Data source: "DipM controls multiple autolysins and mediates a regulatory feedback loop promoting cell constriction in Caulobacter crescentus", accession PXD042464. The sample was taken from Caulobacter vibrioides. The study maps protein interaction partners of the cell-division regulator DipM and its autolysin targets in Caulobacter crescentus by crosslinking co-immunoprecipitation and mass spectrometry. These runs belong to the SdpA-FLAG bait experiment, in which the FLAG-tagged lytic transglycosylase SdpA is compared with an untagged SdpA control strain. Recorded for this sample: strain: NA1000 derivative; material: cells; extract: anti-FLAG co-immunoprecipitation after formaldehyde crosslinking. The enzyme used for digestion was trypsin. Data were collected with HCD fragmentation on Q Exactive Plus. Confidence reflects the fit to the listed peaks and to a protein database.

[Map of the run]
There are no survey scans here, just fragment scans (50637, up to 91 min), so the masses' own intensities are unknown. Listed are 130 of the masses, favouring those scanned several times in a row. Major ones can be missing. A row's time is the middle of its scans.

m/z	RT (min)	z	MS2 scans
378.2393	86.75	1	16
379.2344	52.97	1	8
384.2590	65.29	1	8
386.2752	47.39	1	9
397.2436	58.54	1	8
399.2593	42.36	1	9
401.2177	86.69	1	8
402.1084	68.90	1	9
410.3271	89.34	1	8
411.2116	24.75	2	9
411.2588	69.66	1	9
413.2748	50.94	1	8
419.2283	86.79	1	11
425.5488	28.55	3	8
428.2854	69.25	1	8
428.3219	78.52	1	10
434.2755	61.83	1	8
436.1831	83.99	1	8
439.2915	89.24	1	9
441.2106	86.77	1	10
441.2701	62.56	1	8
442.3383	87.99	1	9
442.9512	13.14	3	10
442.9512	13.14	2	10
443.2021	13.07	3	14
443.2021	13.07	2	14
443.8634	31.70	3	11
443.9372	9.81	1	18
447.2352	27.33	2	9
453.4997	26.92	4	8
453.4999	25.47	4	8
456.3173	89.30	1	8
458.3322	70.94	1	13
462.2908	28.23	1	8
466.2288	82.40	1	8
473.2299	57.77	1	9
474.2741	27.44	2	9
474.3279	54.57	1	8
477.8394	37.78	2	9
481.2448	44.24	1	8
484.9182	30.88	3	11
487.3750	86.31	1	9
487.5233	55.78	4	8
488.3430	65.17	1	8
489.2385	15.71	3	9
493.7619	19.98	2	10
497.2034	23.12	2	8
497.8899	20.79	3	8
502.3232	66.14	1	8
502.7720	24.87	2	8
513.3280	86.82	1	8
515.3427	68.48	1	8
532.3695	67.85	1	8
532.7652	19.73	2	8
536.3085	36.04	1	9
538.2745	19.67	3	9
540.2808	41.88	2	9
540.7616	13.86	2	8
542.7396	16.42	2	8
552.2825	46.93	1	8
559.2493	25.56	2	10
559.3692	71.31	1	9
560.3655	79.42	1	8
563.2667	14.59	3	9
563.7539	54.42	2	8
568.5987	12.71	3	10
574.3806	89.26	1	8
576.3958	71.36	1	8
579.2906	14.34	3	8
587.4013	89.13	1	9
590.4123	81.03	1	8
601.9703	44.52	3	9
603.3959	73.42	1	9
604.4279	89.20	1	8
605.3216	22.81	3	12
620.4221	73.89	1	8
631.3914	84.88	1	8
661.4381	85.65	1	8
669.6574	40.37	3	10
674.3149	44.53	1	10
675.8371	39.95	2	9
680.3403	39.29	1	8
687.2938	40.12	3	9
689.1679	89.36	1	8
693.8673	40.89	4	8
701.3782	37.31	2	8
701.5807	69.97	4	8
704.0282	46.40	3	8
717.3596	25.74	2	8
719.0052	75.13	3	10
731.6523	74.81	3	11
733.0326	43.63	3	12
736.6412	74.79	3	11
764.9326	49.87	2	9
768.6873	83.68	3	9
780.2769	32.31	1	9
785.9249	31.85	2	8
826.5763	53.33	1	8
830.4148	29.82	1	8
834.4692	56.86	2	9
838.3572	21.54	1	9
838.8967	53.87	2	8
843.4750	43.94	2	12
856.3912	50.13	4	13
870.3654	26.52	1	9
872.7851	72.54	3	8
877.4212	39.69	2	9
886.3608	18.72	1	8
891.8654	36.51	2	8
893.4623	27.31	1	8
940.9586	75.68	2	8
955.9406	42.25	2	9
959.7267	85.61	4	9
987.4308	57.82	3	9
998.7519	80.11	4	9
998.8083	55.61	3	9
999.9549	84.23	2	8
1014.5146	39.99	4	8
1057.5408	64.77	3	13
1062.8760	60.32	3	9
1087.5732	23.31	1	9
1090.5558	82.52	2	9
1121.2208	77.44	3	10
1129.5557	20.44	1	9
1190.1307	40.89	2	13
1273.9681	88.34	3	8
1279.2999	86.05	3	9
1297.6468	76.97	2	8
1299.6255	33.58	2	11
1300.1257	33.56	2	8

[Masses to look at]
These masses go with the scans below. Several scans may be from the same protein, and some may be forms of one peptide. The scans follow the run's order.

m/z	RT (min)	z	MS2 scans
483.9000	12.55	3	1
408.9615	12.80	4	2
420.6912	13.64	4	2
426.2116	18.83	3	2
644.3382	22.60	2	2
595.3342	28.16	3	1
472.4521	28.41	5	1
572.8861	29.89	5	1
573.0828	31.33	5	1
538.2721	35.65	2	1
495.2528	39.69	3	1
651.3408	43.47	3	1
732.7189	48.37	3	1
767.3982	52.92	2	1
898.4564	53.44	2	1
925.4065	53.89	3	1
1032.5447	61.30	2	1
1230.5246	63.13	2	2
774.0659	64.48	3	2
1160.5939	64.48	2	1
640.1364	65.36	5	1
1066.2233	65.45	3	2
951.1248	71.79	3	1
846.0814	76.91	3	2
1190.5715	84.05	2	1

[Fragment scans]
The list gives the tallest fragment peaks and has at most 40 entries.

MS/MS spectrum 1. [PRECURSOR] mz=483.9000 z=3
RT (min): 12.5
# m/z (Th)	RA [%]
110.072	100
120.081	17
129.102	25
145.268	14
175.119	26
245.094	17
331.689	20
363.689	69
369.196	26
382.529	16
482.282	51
Peaks accounted for:
110.072 H immonium
175.119 y1
245.094 int PM[Oxidation]
331.689 y6-CH4SO++
363.689 y6++
369.196 y3
482.282 y4
Possible peptides:
1. ELHETNPM[Oxidation]LGHR (confidence 90%)

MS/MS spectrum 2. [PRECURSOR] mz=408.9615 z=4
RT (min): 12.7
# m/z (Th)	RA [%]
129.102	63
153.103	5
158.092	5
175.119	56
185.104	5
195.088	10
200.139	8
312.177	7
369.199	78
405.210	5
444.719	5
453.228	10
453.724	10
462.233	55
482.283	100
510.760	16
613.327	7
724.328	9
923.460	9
Compared with scan 1, the neutral mass is about 183.14 Da heavier. The peaks in common include scan 1's y1, y3 and y4.
Peaks accounted for:
158.092 y1-NH3
175.119 y1
185.104 y3++
195.088 int GH
200.139 b2
312.177 y2
369.199 y3
405.210 b7++
453.228 b8-H2O++
453.724 b8-NH3++
462.233 b8++
482.283 y4
510.760 b9++
613.327 y5
923.460 b8
Possible peptides:
1. AKELHETNPMLGHR (confidence 98%)

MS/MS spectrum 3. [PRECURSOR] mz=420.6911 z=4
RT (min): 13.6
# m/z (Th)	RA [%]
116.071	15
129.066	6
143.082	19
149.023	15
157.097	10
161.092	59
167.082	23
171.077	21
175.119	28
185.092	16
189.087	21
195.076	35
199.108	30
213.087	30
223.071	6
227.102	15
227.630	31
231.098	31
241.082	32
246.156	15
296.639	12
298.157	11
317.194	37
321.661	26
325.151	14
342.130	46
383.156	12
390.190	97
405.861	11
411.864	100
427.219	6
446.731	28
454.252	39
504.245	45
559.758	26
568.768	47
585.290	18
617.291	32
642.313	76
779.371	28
Peaks accounted for:
143.082 int AA
157.097 int SP-CO
161.092 int TS-CO
167.082 int SP-H2O
171.077 int TS-H2O
175.119 y1
185.092 int SP
189.087 int TS
199.108 int PE-CO
227.102 int PE
227.630 y4++
231.098 a2
241.082 b2-H2O
246.156 y2
298.157 y8+++
317.194 y3
321.661 y6++
342.130 b3-H2O
390.190 y7++
411.864 y11+++
446.731 y8++
454.252 y4
504.245 y9++
559.758 y10-H2O++
568.768 y10++
585.290 y5
617.291 y11++
642.313 y6
779.371 y7
Possible peptides:
1. EETSPEDIHGMHAAR (confidence 99%)

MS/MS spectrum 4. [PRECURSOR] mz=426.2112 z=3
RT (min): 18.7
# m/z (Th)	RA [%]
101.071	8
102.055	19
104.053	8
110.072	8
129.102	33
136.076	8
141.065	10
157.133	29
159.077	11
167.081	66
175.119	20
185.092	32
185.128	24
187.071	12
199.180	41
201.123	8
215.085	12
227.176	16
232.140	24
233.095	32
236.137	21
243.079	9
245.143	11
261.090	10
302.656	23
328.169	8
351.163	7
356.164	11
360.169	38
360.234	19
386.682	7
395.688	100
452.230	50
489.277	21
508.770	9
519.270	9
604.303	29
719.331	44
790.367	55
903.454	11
Peaks accounted for:
102.055 a1
104.053 M immonium
157.133 int LA-CO
159.077 int AD-CO
175.119 y1
185.128 int LA
187.071 int AD
199.180 int IL-CO
227.176 int IL
232.140 y2
233.095 a2
236.137 y4-H2O++
243.079 b2-H2O
245.143 y4++
261.090 b2
302.656 y5++
351.163 y6-H2O++
356.164 b3-H2O
360.169 y6++
360.234 y3
386.682 y7-H2O++
395.688 y7++
452.230 y8++
489.277 y4
508.770 y9++
604.303 y5
719.331 y6
790.367 y7
903.454 y8
Possible peptides:
1. EMILADDEKGR (confidence 99%)

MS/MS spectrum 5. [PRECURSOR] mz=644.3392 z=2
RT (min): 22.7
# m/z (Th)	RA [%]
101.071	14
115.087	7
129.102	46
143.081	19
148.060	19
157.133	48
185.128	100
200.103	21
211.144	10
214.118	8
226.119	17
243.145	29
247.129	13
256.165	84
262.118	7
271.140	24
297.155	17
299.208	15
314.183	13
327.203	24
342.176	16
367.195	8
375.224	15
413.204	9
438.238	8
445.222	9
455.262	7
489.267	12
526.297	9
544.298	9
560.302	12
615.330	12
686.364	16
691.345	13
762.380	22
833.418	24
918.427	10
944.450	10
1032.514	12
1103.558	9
Peaks accounted for:
101.071 Q immonium
115.087 int AA-CO
143.081 int AA
148.060 y1
157.133 a2
185.128 b2
200.103 int AQ
214.118 int AAA
243.145 int NK
247.129 y2
256.165 b3
271.140 int AAQ
299.208 a4
314.183 int ANK
327.203 b4
342.176 int AAAQ
375.224 y3
438.238 b5-NH3
445.222 int MANK
455.262 b5
489.267 y4
526.297 b6
560.302 y5
691.345 y6
762.380 y7
833.418 y8
944.450 y9-NH3
1032.514 y10
1103.558 y11
Possible peptides:
1. LAAAQAAMANKVE (confidence 99%)

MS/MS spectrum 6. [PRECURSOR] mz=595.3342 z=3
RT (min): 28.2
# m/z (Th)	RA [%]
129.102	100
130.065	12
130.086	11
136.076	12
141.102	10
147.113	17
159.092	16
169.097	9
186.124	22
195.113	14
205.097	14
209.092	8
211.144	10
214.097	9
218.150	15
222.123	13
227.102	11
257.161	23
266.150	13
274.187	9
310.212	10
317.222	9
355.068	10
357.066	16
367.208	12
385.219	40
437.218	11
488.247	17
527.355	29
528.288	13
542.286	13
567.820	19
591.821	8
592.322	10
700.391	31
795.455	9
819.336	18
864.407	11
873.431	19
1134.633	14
Peaks accounted for:
129.102 y1-H2O
130.086 y1-NH3
147.113 y1
218.150 y2
257.161 b3
266.150 int PPA
310.212 int PLV
317.222 y3
367.208 b4-H2O
385.219 b4
527.355 y5
567.820 y10++
700.391 y13++
795.455 y7
1134.633 y10
Possible peptides:
1. AGKQPPAPEIMHPLVAK (confidence 99%)

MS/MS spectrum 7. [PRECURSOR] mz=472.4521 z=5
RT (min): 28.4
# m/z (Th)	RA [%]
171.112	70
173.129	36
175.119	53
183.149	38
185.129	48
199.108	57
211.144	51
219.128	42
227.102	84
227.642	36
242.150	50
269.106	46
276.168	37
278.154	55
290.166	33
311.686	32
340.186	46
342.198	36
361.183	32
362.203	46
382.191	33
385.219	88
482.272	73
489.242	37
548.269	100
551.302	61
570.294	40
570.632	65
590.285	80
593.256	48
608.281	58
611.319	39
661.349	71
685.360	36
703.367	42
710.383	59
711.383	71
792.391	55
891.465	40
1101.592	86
Compared with scan 6, this peptide measures about 574.24 Da heavier. Recurring here: scan 6's b4. Moved by the same mass: that scan's y2 to 792.391 (y7 here), y3 to 891.465 (y8 here), y5 to 1101.592 (y10 here).
Peaks accounted for:
278.154 y2
290.166 b6++
340.186 int PEI
361.183 y6++
382.191 int IMH
385.219 b4
482.272 b5
551.302 y10++
570.294 y15+++
570.632 y15+++ isotope
593.256 y5
611.319 y11-NH3++
685.360 y12++
792.391 y7
891.465 y8
1101.592 y10
Possible peptides:
1. AGKQPPAPEIMHPLVAKGEEMK (confidence 99%)

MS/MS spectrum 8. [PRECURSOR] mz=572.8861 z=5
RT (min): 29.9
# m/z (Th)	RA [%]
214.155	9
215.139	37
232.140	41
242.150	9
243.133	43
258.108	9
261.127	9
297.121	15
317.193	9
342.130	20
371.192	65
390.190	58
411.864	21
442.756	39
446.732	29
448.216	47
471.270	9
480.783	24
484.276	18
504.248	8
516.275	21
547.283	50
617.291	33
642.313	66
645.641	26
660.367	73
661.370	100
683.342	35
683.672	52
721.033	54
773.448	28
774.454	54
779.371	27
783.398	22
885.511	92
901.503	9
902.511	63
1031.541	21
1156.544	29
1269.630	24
Against scan 3, the neutral mass is about 1180.66 Da heavier. Shared peaks include scan 3's y3, y6, y7, y7++, y8++, y9++, y11++ and y11+++.
Peaks accounted for:
317.193 y3
342.130 int PED
390.190 y7++
411.864 y11+++
446.732 y8++
504.248 y9++
617.291 y11++
642.313 y6
645.641 y17+++
683.342 y18+++
683.672 y18+++ isotope
721.033 y19+++
779.371 y7
Possible peptides:
1. AAANGESVILVREETSPEDIHGMHAAR (confidence 90%)

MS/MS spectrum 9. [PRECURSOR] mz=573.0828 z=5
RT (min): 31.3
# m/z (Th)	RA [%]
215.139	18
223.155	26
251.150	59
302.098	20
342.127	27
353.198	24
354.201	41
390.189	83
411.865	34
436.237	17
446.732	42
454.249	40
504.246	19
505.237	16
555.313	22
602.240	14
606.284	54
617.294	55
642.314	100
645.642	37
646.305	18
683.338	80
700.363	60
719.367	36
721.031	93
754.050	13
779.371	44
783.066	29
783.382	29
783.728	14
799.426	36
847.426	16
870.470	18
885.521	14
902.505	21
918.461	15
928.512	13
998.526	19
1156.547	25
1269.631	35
Compared with scan 8, the neutral mass is about 0.98 Da heavier. Shared peaks include that scan's y7++, y8++, y9++, y11++, y11+++, y17+++, y18+++ and y19+++.
Peaks accounted for:
223.155 int IH-CO
251.150 int IH
302.098 int N[Deamidated]GE
342.127 int PED
390.189 y7++
411.865 y11+++
446.732 y8++
454.249 y4
504.246 y9++
602.240 b7
617.294 y11++
642.314 y6
645.642 y17+++
683.338 y18+++
721.031 y19+++
754.050 y20+++
779.371 y7
783.066 y21+++
Possible peptides:
1. AAAN[Deamidated]GESVILVREETSPEDIHGMHAAR (confidence 80%)

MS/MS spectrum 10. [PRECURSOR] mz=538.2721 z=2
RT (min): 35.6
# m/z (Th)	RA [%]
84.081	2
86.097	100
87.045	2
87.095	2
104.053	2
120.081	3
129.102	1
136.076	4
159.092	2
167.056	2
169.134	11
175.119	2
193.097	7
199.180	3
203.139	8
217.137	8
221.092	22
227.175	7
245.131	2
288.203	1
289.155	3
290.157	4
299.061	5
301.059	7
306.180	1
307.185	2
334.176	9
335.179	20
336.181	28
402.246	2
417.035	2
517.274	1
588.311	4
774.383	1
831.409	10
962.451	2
Peaks accounted for:
86.097 L/I immonium
104.053 M immonium
159.092 W immonium
175.119 y1
217.137 a2
245.131 b2
402.246 y3
517.274 y4
588.311 y5
774.383 y6
831.409 y7
962.451 y8
Possible peptides:
1. LMGWADQVR (confidence 98%)

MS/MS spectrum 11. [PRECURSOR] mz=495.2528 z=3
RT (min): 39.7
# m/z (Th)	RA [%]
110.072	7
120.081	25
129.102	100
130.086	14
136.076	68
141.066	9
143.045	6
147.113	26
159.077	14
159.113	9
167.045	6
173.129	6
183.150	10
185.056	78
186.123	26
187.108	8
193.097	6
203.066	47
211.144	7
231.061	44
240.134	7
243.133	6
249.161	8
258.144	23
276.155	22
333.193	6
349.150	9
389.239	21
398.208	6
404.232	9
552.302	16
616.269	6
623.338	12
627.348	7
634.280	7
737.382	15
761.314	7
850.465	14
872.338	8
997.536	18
Peaks accounted for:
120.081 F immonium
129.102 y1-H2O
130.086 y1-NH3
136.076 Y immonium
147.113 y1
186.123 int GK
203.066 a2
231.061 b2
243.133 int IE
258.144 y2-H2O
276.155 y2
333.193 int GKF
349.150 int NAY
389.239 y3
404.232 int AGKF
552.302 y4
616.269 b6-H2O
623.338 y5
627.348 y11++
634.280 b6
737.382 y6
850.465 y7
997.536 y8
Possible peptides:
1. DDAGKFLNAYIEK (confidence 99%)

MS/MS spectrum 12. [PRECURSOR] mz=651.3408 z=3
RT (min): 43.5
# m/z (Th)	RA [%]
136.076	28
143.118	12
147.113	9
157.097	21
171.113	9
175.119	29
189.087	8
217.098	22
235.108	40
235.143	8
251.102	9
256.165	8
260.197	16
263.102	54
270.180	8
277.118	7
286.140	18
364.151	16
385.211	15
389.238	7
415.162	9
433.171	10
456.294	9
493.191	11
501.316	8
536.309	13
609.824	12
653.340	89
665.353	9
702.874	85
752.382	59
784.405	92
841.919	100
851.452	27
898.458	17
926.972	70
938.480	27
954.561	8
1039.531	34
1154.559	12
Peaks accounted for:
136.076 Y immonium
143.118 int GL-CO
157.097 b2
171.113 int GL
175.119 y1
270.180 b3
286.140 int GLD
385.211 b4
456.294 y4
609.824 y10++
653.340 y11++
702.874 y12++
784.405 y13++
841.919 y14++
898.458 y15++
926.972 y16++
Possible peptides:
1. VGLDYVSC[Carbamidomethyl]SPYRVPIAR (confidence 99%)

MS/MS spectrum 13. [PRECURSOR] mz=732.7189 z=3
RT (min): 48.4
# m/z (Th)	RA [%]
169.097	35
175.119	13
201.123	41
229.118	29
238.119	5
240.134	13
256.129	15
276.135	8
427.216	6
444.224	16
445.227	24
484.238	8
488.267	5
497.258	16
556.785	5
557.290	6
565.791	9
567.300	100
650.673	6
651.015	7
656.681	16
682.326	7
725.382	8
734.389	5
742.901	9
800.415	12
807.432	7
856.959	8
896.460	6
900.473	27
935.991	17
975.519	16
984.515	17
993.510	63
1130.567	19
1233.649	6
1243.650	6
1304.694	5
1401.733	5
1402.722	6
Peaks accounted for:
169.097 int PA
175.119 y1
201.123 a2
229.118 b2
238.119 int PAS-H2O
256.129 int PAS
427.216 int PTID
484.238 b5
497.258 y9++
556.785 y10-H2O++
557.290 y10-H2O++ isotope
565.791 y10++
567.300 y5
656.681 y18+++
682.326 y6
734.389 y13-NH3++
742.901 y13++
800.415 y14++
856.959 y15++
896.460 y8
900.473 y16++
935.991 y17++
984.515 y18++
993.510 y9
1130.567 y10
1243.650 y11
1401.733 b13
Possible peptides:
1. VEPASLDQLLHPTIDPSAHR (confidence 99%)

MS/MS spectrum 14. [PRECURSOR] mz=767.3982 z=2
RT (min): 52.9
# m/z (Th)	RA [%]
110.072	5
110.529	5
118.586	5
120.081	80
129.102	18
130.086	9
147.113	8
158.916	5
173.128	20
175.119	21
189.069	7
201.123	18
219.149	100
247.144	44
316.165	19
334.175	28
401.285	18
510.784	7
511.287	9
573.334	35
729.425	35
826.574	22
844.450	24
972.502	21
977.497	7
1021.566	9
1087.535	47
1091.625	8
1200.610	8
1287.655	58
Peaks accounted for:
120.081 F immonium
173.128 int SL-CO
175.119 y1
201.123 int SL
219.149 a2
247.144 b2
316.165 b3-H2O
334.175 b3
401.285 y3
573.334 y5
729.425 y7
844.450 y8
972.502 y9
1087.535 y10
1200.610 y11
1287.655 y12
Possible peptides:
1. FVSLDQDGVGDLIR (confidence 99%)

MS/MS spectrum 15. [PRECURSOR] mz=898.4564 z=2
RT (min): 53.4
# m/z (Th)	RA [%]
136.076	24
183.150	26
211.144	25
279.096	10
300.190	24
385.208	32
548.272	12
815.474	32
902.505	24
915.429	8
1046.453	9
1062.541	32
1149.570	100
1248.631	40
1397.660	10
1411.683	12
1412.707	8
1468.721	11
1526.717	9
Peaks accounted for:
136.076 Y immonium
183.150 int PI-CO
211.144 int PI
279.096 int DY
300.190 y3
385.208 b4
548.272 b5
815.474 y7
902.505 y8
1062.541 y9
1149.570 y10
1248.631 y11
1397.660 b12
1411.683 y12
1526.717 y13
Possible peptides:
1. VGLDYVSC[Carbamidomethyl]SPYRVPIA (confidence 99%)

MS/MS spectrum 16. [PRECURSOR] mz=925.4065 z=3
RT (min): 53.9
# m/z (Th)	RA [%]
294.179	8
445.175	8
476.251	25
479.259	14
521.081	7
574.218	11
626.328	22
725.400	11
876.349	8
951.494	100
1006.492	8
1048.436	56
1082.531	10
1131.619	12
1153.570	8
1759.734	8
Peaks accounted for:
294.179 y2
445.175 int PSME
476.251 y8++
479.259 y4
574.218 int PSMEE
626.328 y5
725.400 y6
876.349 b8
951.494 y8
1048.436 b10
1082.531 y9
1153.570 y10
1759.734 b17-CH4SO
Possible peptides:
1. AAREEM[Oxidation]GDTAPSMEEAMPEVFGQFK (confidence 90%)

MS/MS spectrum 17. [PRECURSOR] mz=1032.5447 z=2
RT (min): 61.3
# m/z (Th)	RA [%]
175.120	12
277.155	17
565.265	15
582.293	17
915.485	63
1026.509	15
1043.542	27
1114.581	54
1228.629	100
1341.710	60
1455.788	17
Peaks accounted for:
175.120 y1
277.155 b2
915.485 y9
1026.509 y10-NH3
1043.542 y10
1114.581 y11
1228.629 y12
1341.710 y13
Possible peptides:
1. LYGEFLINAQGEDVVAGIR (confidence 90%)

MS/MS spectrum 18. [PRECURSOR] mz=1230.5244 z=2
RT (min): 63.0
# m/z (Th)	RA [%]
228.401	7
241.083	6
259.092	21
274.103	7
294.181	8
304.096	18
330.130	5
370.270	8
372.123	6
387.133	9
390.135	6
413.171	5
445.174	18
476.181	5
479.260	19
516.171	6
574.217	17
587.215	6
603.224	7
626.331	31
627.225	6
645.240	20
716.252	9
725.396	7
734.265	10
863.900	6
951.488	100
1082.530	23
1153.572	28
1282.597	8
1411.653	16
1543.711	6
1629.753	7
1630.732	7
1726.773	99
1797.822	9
Compared with scan 16, this peptide measures about 314.16 Da lighter. Recurring here: scan 16's y2, y4, y5, y6, y8, y9 and y10. Moved by the same mass: scan 16's b10 to 734.265 (b7 here).
Peaks accounted for:
241.083 b2-H2O
259.092 b2
274.103 int GDT
294.181 y2
304.096 int MGD
330.130 int EEA
372.123 b3-H2O
390.135 b3
445.174 int PSME
479.260 y4
574.217 int PSMEE
626.331 y5
716.252 b7-H2O
725.396 y6
734.265 b7
863.900 y15++
951.488 y8
1082.530 y9
1153.572 y10
1282.597 y11
1411.653 y12
1629.753 y14
1726.773 y15
1797.822 y16
Possible peptides:
1. EEMGDTAPSMEEAMPEVFGQFK (confidence 99%)

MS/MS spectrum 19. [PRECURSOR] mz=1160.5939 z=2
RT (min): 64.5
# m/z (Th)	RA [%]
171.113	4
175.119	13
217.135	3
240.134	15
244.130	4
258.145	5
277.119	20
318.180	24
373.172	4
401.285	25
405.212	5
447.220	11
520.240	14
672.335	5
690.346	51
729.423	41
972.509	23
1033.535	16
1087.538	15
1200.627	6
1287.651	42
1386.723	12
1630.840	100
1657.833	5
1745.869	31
Against scan 14, this peptide measures about 786.39 Da heavier. Shared peaks include scan 14's y1, y3, y7, y9, y10, y11 and y12. Shifted by that mass: that scan's b2 to 1033.535 (b9 here), y8 to 1630.840 (y15 here).
Peaks accounted for:
171.113 b2
175.119 y1
240.134 int EK-H2O
244.130 int KD
258.145 int EK
277.119 int FE
318.180 b3
373.172 int EKD
401.285 y3
405.212 int FEK
447.220 b4
520.240 int FEKD
672.335 b6-H2O
690.346 b6
729.423 y7
972.509 y9
1033.535 b9
1087.538 y10
1200.627 y11
1287.651 y12
1386.723 y13
1630.840 y15
1745.869 y16
Possible peptides:
1. GIFEKDPFVSLDQDGVGDLIR (confidence 99%)

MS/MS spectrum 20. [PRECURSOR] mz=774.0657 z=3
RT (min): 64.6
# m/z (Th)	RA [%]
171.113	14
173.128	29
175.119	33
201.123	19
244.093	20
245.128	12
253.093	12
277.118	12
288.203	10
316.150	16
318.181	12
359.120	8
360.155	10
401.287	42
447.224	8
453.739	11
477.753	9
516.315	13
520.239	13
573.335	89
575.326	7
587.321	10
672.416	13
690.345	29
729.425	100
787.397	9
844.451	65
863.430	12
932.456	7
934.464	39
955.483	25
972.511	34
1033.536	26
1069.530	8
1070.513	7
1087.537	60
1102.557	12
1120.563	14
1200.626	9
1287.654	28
Same neutral mass as scan 19, at another charge and at about the same time. Recurring here: that scan's b9, y1, y3, y7, y9, y10, y11 and y12.
Peaks accounted for:
171.113 b2
173.128 int SL-CO
175.119 y1
201.123 int SL
244.093 int DQ
245.128 int PF
277.118 int FE
288.203 y2
316.150 int SLD
318.181 b3
359.120 int DQD
360.155 int DPF
401.287 y3
447.224 b4
477.753 y9-H2O++
516.315 y4
520.239 int FEKD
573.335 y5
690.345 b6
729.425 y7
787.397 b7
844.451 y8
934.464 b8
955.483 y9-NH3
972.511 y9
1033.536 b9
1069.530 y10-H2O
1070.513 y10-NH3
1087.537 y10
1102.557 b10-H2O
1120.563 b10
1200.626 y11
1287.654 y12
Possible peptides:
1. GIFEKDPFVSLDQDGVGDLIR (confidence 99%)

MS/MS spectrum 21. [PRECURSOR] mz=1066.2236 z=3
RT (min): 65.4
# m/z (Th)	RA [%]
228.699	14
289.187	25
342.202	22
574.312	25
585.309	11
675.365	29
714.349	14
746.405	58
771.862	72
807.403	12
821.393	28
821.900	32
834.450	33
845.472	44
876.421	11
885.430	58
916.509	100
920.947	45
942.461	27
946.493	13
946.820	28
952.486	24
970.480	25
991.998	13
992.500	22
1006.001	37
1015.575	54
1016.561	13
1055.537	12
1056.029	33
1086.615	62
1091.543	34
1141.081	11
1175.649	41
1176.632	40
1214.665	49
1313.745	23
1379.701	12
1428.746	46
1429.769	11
Peaks accounted for:
289.187 y3
342.202 b3
574.312 y6
675.365 y7
746.405 y8
845.472 y9
916.509 y10
942.461 b16++
952.486 y27+++
991.998 b17++
992.500 b17++ isotope
1015.575 y11
1056.029 b18++
1086.615 y12
1091.543 b19++
1141.081 b20++
1175.649 b10
1214.665 y13
1313.745 y14
1379.701 y26++
Possible peptides:
1. LLDPPLHEFLPHTEEDVQAVAVATGLDAAK (confidence 90%)

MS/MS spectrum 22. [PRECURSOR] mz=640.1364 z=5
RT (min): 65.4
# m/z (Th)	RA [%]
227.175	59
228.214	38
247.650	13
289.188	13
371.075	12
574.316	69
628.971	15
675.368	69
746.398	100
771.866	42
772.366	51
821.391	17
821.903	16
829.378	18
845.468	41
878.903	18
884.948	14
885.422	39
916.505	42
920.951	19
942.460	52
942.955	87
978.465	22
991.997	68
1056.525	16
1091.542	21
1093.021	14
Same neutral mass as scan 21, in a different charge state and at about the same time. Recurring here: that scan's b17++, b19++, y3, y6, y7, y8, y9 and y10.
Peaks accounted for:
227.175 b2
289.188 y3
574.316 y6
675.368 y7
746.398 y8
845.468 y9
884.948 b15++
916.505 y10
942.460 b16++
942.955 b16++ isotope
991.997 b17++
1091.542 b19++
Possible peptides:
1. LLDPPLHEFLPHTEEDVQAVAVATGLDAAK (confidence 90%)

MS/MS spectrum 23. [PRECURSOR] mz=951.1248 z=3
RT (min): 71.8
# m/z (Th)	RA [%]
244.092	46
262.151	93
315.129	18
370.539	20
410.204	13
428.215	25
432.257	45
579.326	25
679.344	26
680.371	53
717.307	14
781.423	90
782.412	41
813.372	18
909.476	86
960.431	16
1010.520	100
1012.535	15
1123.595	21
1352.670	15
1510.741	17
Peaks accounted for:
244.092 b3
262.151 y2
315.129 int NAE
410.204 b5-H2O
428.215 b5
432.257 y4
579.326 y5
680.371 y6
781.423 y7
813.372 b9
909.476 y8
960.431 b10
1010.520 y9
1123.595 y10
1352.670 y12
1510.741 y14
Possible peptides:
1. AGDLAANAEFFSFGTNDLTQTTFGISR (confidence 99%)

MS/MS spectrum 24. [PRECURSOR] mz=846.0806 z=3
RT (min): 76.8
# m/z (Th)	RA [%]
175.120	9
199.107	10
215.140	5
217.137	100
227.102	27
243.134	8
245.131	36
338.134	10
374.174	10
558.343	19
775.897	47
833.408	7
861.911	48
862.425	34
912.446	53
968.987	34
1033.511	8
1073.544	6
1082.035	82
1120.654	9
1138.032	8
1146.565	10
Peaks accounted for:
175.120 y1
199.107 int EP-CO
215.140 int LT
217.137 a2
227.102 int EP
243.134 int IE
245.131 b2
374.174 b3
558.343 y4
775.897 y13++
833.408 y14++
861.911 y15++
912.446 y16++
968.987 y17++
1033.511 y18++
1082.035 y19++
1138.032 y20-NH3++
1146.565 y20++
Possible peptides:
1. MIEPELTGDFATLMGWADQVRR (confidence 90%)

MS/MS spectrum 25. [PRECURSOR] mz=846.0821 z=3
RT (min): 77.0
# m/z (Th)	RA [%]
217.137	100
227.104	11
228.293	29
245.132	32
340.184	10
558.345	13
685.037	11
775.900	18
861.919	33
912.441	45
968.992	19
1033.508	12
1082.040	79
The same precursor as scan 24 and at about the same time. Shared peaks include scan 24's b2, y4, y13++, y15++, y16++, y17++, y18++ and y19++.
Peaks accounted for:
217.137 a2
227.104 int EP
245.132 b2
340.184 int IEP
558.345 y4
775.900 y13++
861.919 y15++
912.441 y16++
968.992 y17++
1033.508 y18++
1082.040 y19++
Possible peptides:
1. MIEPELTGDFATLMGWADQVRR (confidence 90%)

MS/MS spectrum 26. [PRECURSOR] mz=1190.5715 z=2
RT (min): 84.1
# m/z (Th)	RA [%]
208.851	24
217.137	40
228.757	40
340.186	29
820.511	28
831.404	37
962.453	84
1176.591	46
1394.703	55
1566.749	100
Peaks accounted for:
217.137 a2
831.404 y7
962.453 y8
1176.591 y10
1394.703 y12
1566.749 y14
Possible peptides:
1. MIEPELTGDFATLMGWADQVR (confidence 90%)

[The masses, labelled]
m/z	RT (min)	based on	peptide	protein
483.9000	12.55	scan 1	ELHETNPM[Oxidation]LGHR	Pyruvate, phosphate dikinase (A0A0H3C7L8)
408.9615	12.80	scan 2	AKELHETNPMLGHR	Pyruvate, phosphate dikinase (A0A0H3C7L8)
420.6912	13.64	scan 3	EETSPEDIHGMHAAR	Pyruvate, phosphate dikinase (A0A0H3C7L8)
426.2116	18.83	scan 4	EMILADDEKGR	Pyruvate, phosphate dikinase (A0A0H3C7L8)
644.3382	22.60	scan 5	LAAAQAAMANKVE	Pyruvate, phosphate dikinase (A0A0H3C7L8)
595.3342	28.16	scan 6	AGKQPPAPEIMHPLVAK	Pyruvate, phosphate dikinase (A0A0H3C7L8)
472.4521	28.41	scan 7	AGKQPPAPEIMHPLVAKGEEMK	Pyruvate, phosphate dikinase (A0A0H3C7L8)
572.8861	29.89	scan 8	AAANGESVILVREETSPEDIHGMHAAR	Pyruvate, phosphate dikinase (A0A0H3C7L8)
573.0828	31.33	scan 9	AAAN[Deamidated]GESVILVREETSPEDIHGMHAAR (uncertain)	Pyruvate, phosphate dikinase (A0A0H3C7L8), if the peptide is right
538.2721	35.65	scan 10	LMGWADQVR	Pyruvate, phosphate dikinase (A0A0H3C7L8)
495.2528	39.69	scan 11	DDAGKFLNAYIEK	Pyruvate, phosphate dikinase (A0A0H3C7L8)
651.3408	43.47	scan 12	VGLDYVSC[Carbamidomethyl]SPYRVPIAR	Pyruvate, phosphate dikinase (A0A0H3C7L8)
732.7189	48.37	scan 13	VEPASLDQLLHPTIDPSAHR	Pyruvate, phosphate dikinase (A0A0H3C7L8)
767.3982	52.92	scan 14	FVSLDQDGVGDLIR	Pyruvate, phosphate dikinase (A0A0H3C7L8)
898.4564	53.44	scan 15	VGLDYVSC[Carbamidomethyl]SPYRVPIA	Pyruvate, phosphate dikinase (A0A0H3C7L8)
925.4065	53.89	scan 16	AAREEM[Oxidation]GDTAPSMEEAMPEVFGQFK	Pyruvate, phosphate dikinase (A0A0H3C7L8)
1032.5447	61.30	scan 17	LYGEFLINAQGEDVVAGIR	Pyruvate, phosphate dikinase (A0A0H3C7L8)
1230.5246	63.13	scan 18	EEMGDTAPSMEEAMPEVFGQFK	Pyruvate, phosphate dikinase (A0A0H3C7L8)
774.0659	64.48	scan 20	GIFEKDPFVSLDQDGVGDLIR	Pyruvate, phosphate dikinase (A0A0H3C7L8)
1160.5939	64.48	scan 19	GIFEKDPFVSLDQDGVGDLIR	Pyruvate, phosphate dikinase (A0A0H3C7L8)
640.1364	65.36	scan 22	LLDPPLHEFLPHTEEDVQAVAVATGLDAAK	Pyruvate, phosphate dikinase (A0A0H3C7L8)
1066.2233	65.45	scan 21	LLDPPLHEFLPHTEEDVQAVAVATGLDAAK	Pyruvate, phosphate dikinase (A0A0H3C7L8)
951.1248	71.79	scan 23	AGDLAANAEFFSFGTNDLTQTTFGISR	Pyruvate, phosphate dikinase (A0A0H3C7L8)
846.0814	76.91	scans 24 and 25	MIEPELTGDFATLMGWADQVRR	Pyruvate, phosphate dikinase (A0A0H3C7L8)
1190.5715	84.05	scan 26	MIEPELTGDFATLMGWADQVR	Pyruvate, phosphate dikinase (A0A0H3C7L8)

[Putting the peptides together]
- Scans 1, 2, 3, 4, 5, 6, 7, 8, 10, 11, 12, 13, 14, 15, 16, 17, 18, 19, 20, 21, 22, 23, 24, 25 and 26: 22 peptides of Pyruvate, phosphate dikinase (CCNA_01538, A0A0H3C7L8). These scans cover residues 278-296, 304-328, 390-409, 437-463, 532-553, 597-607, 638-667, 672-685, 714-735, 773-833 and 867-896 of its 896 residues. Scan 9 may belong here too.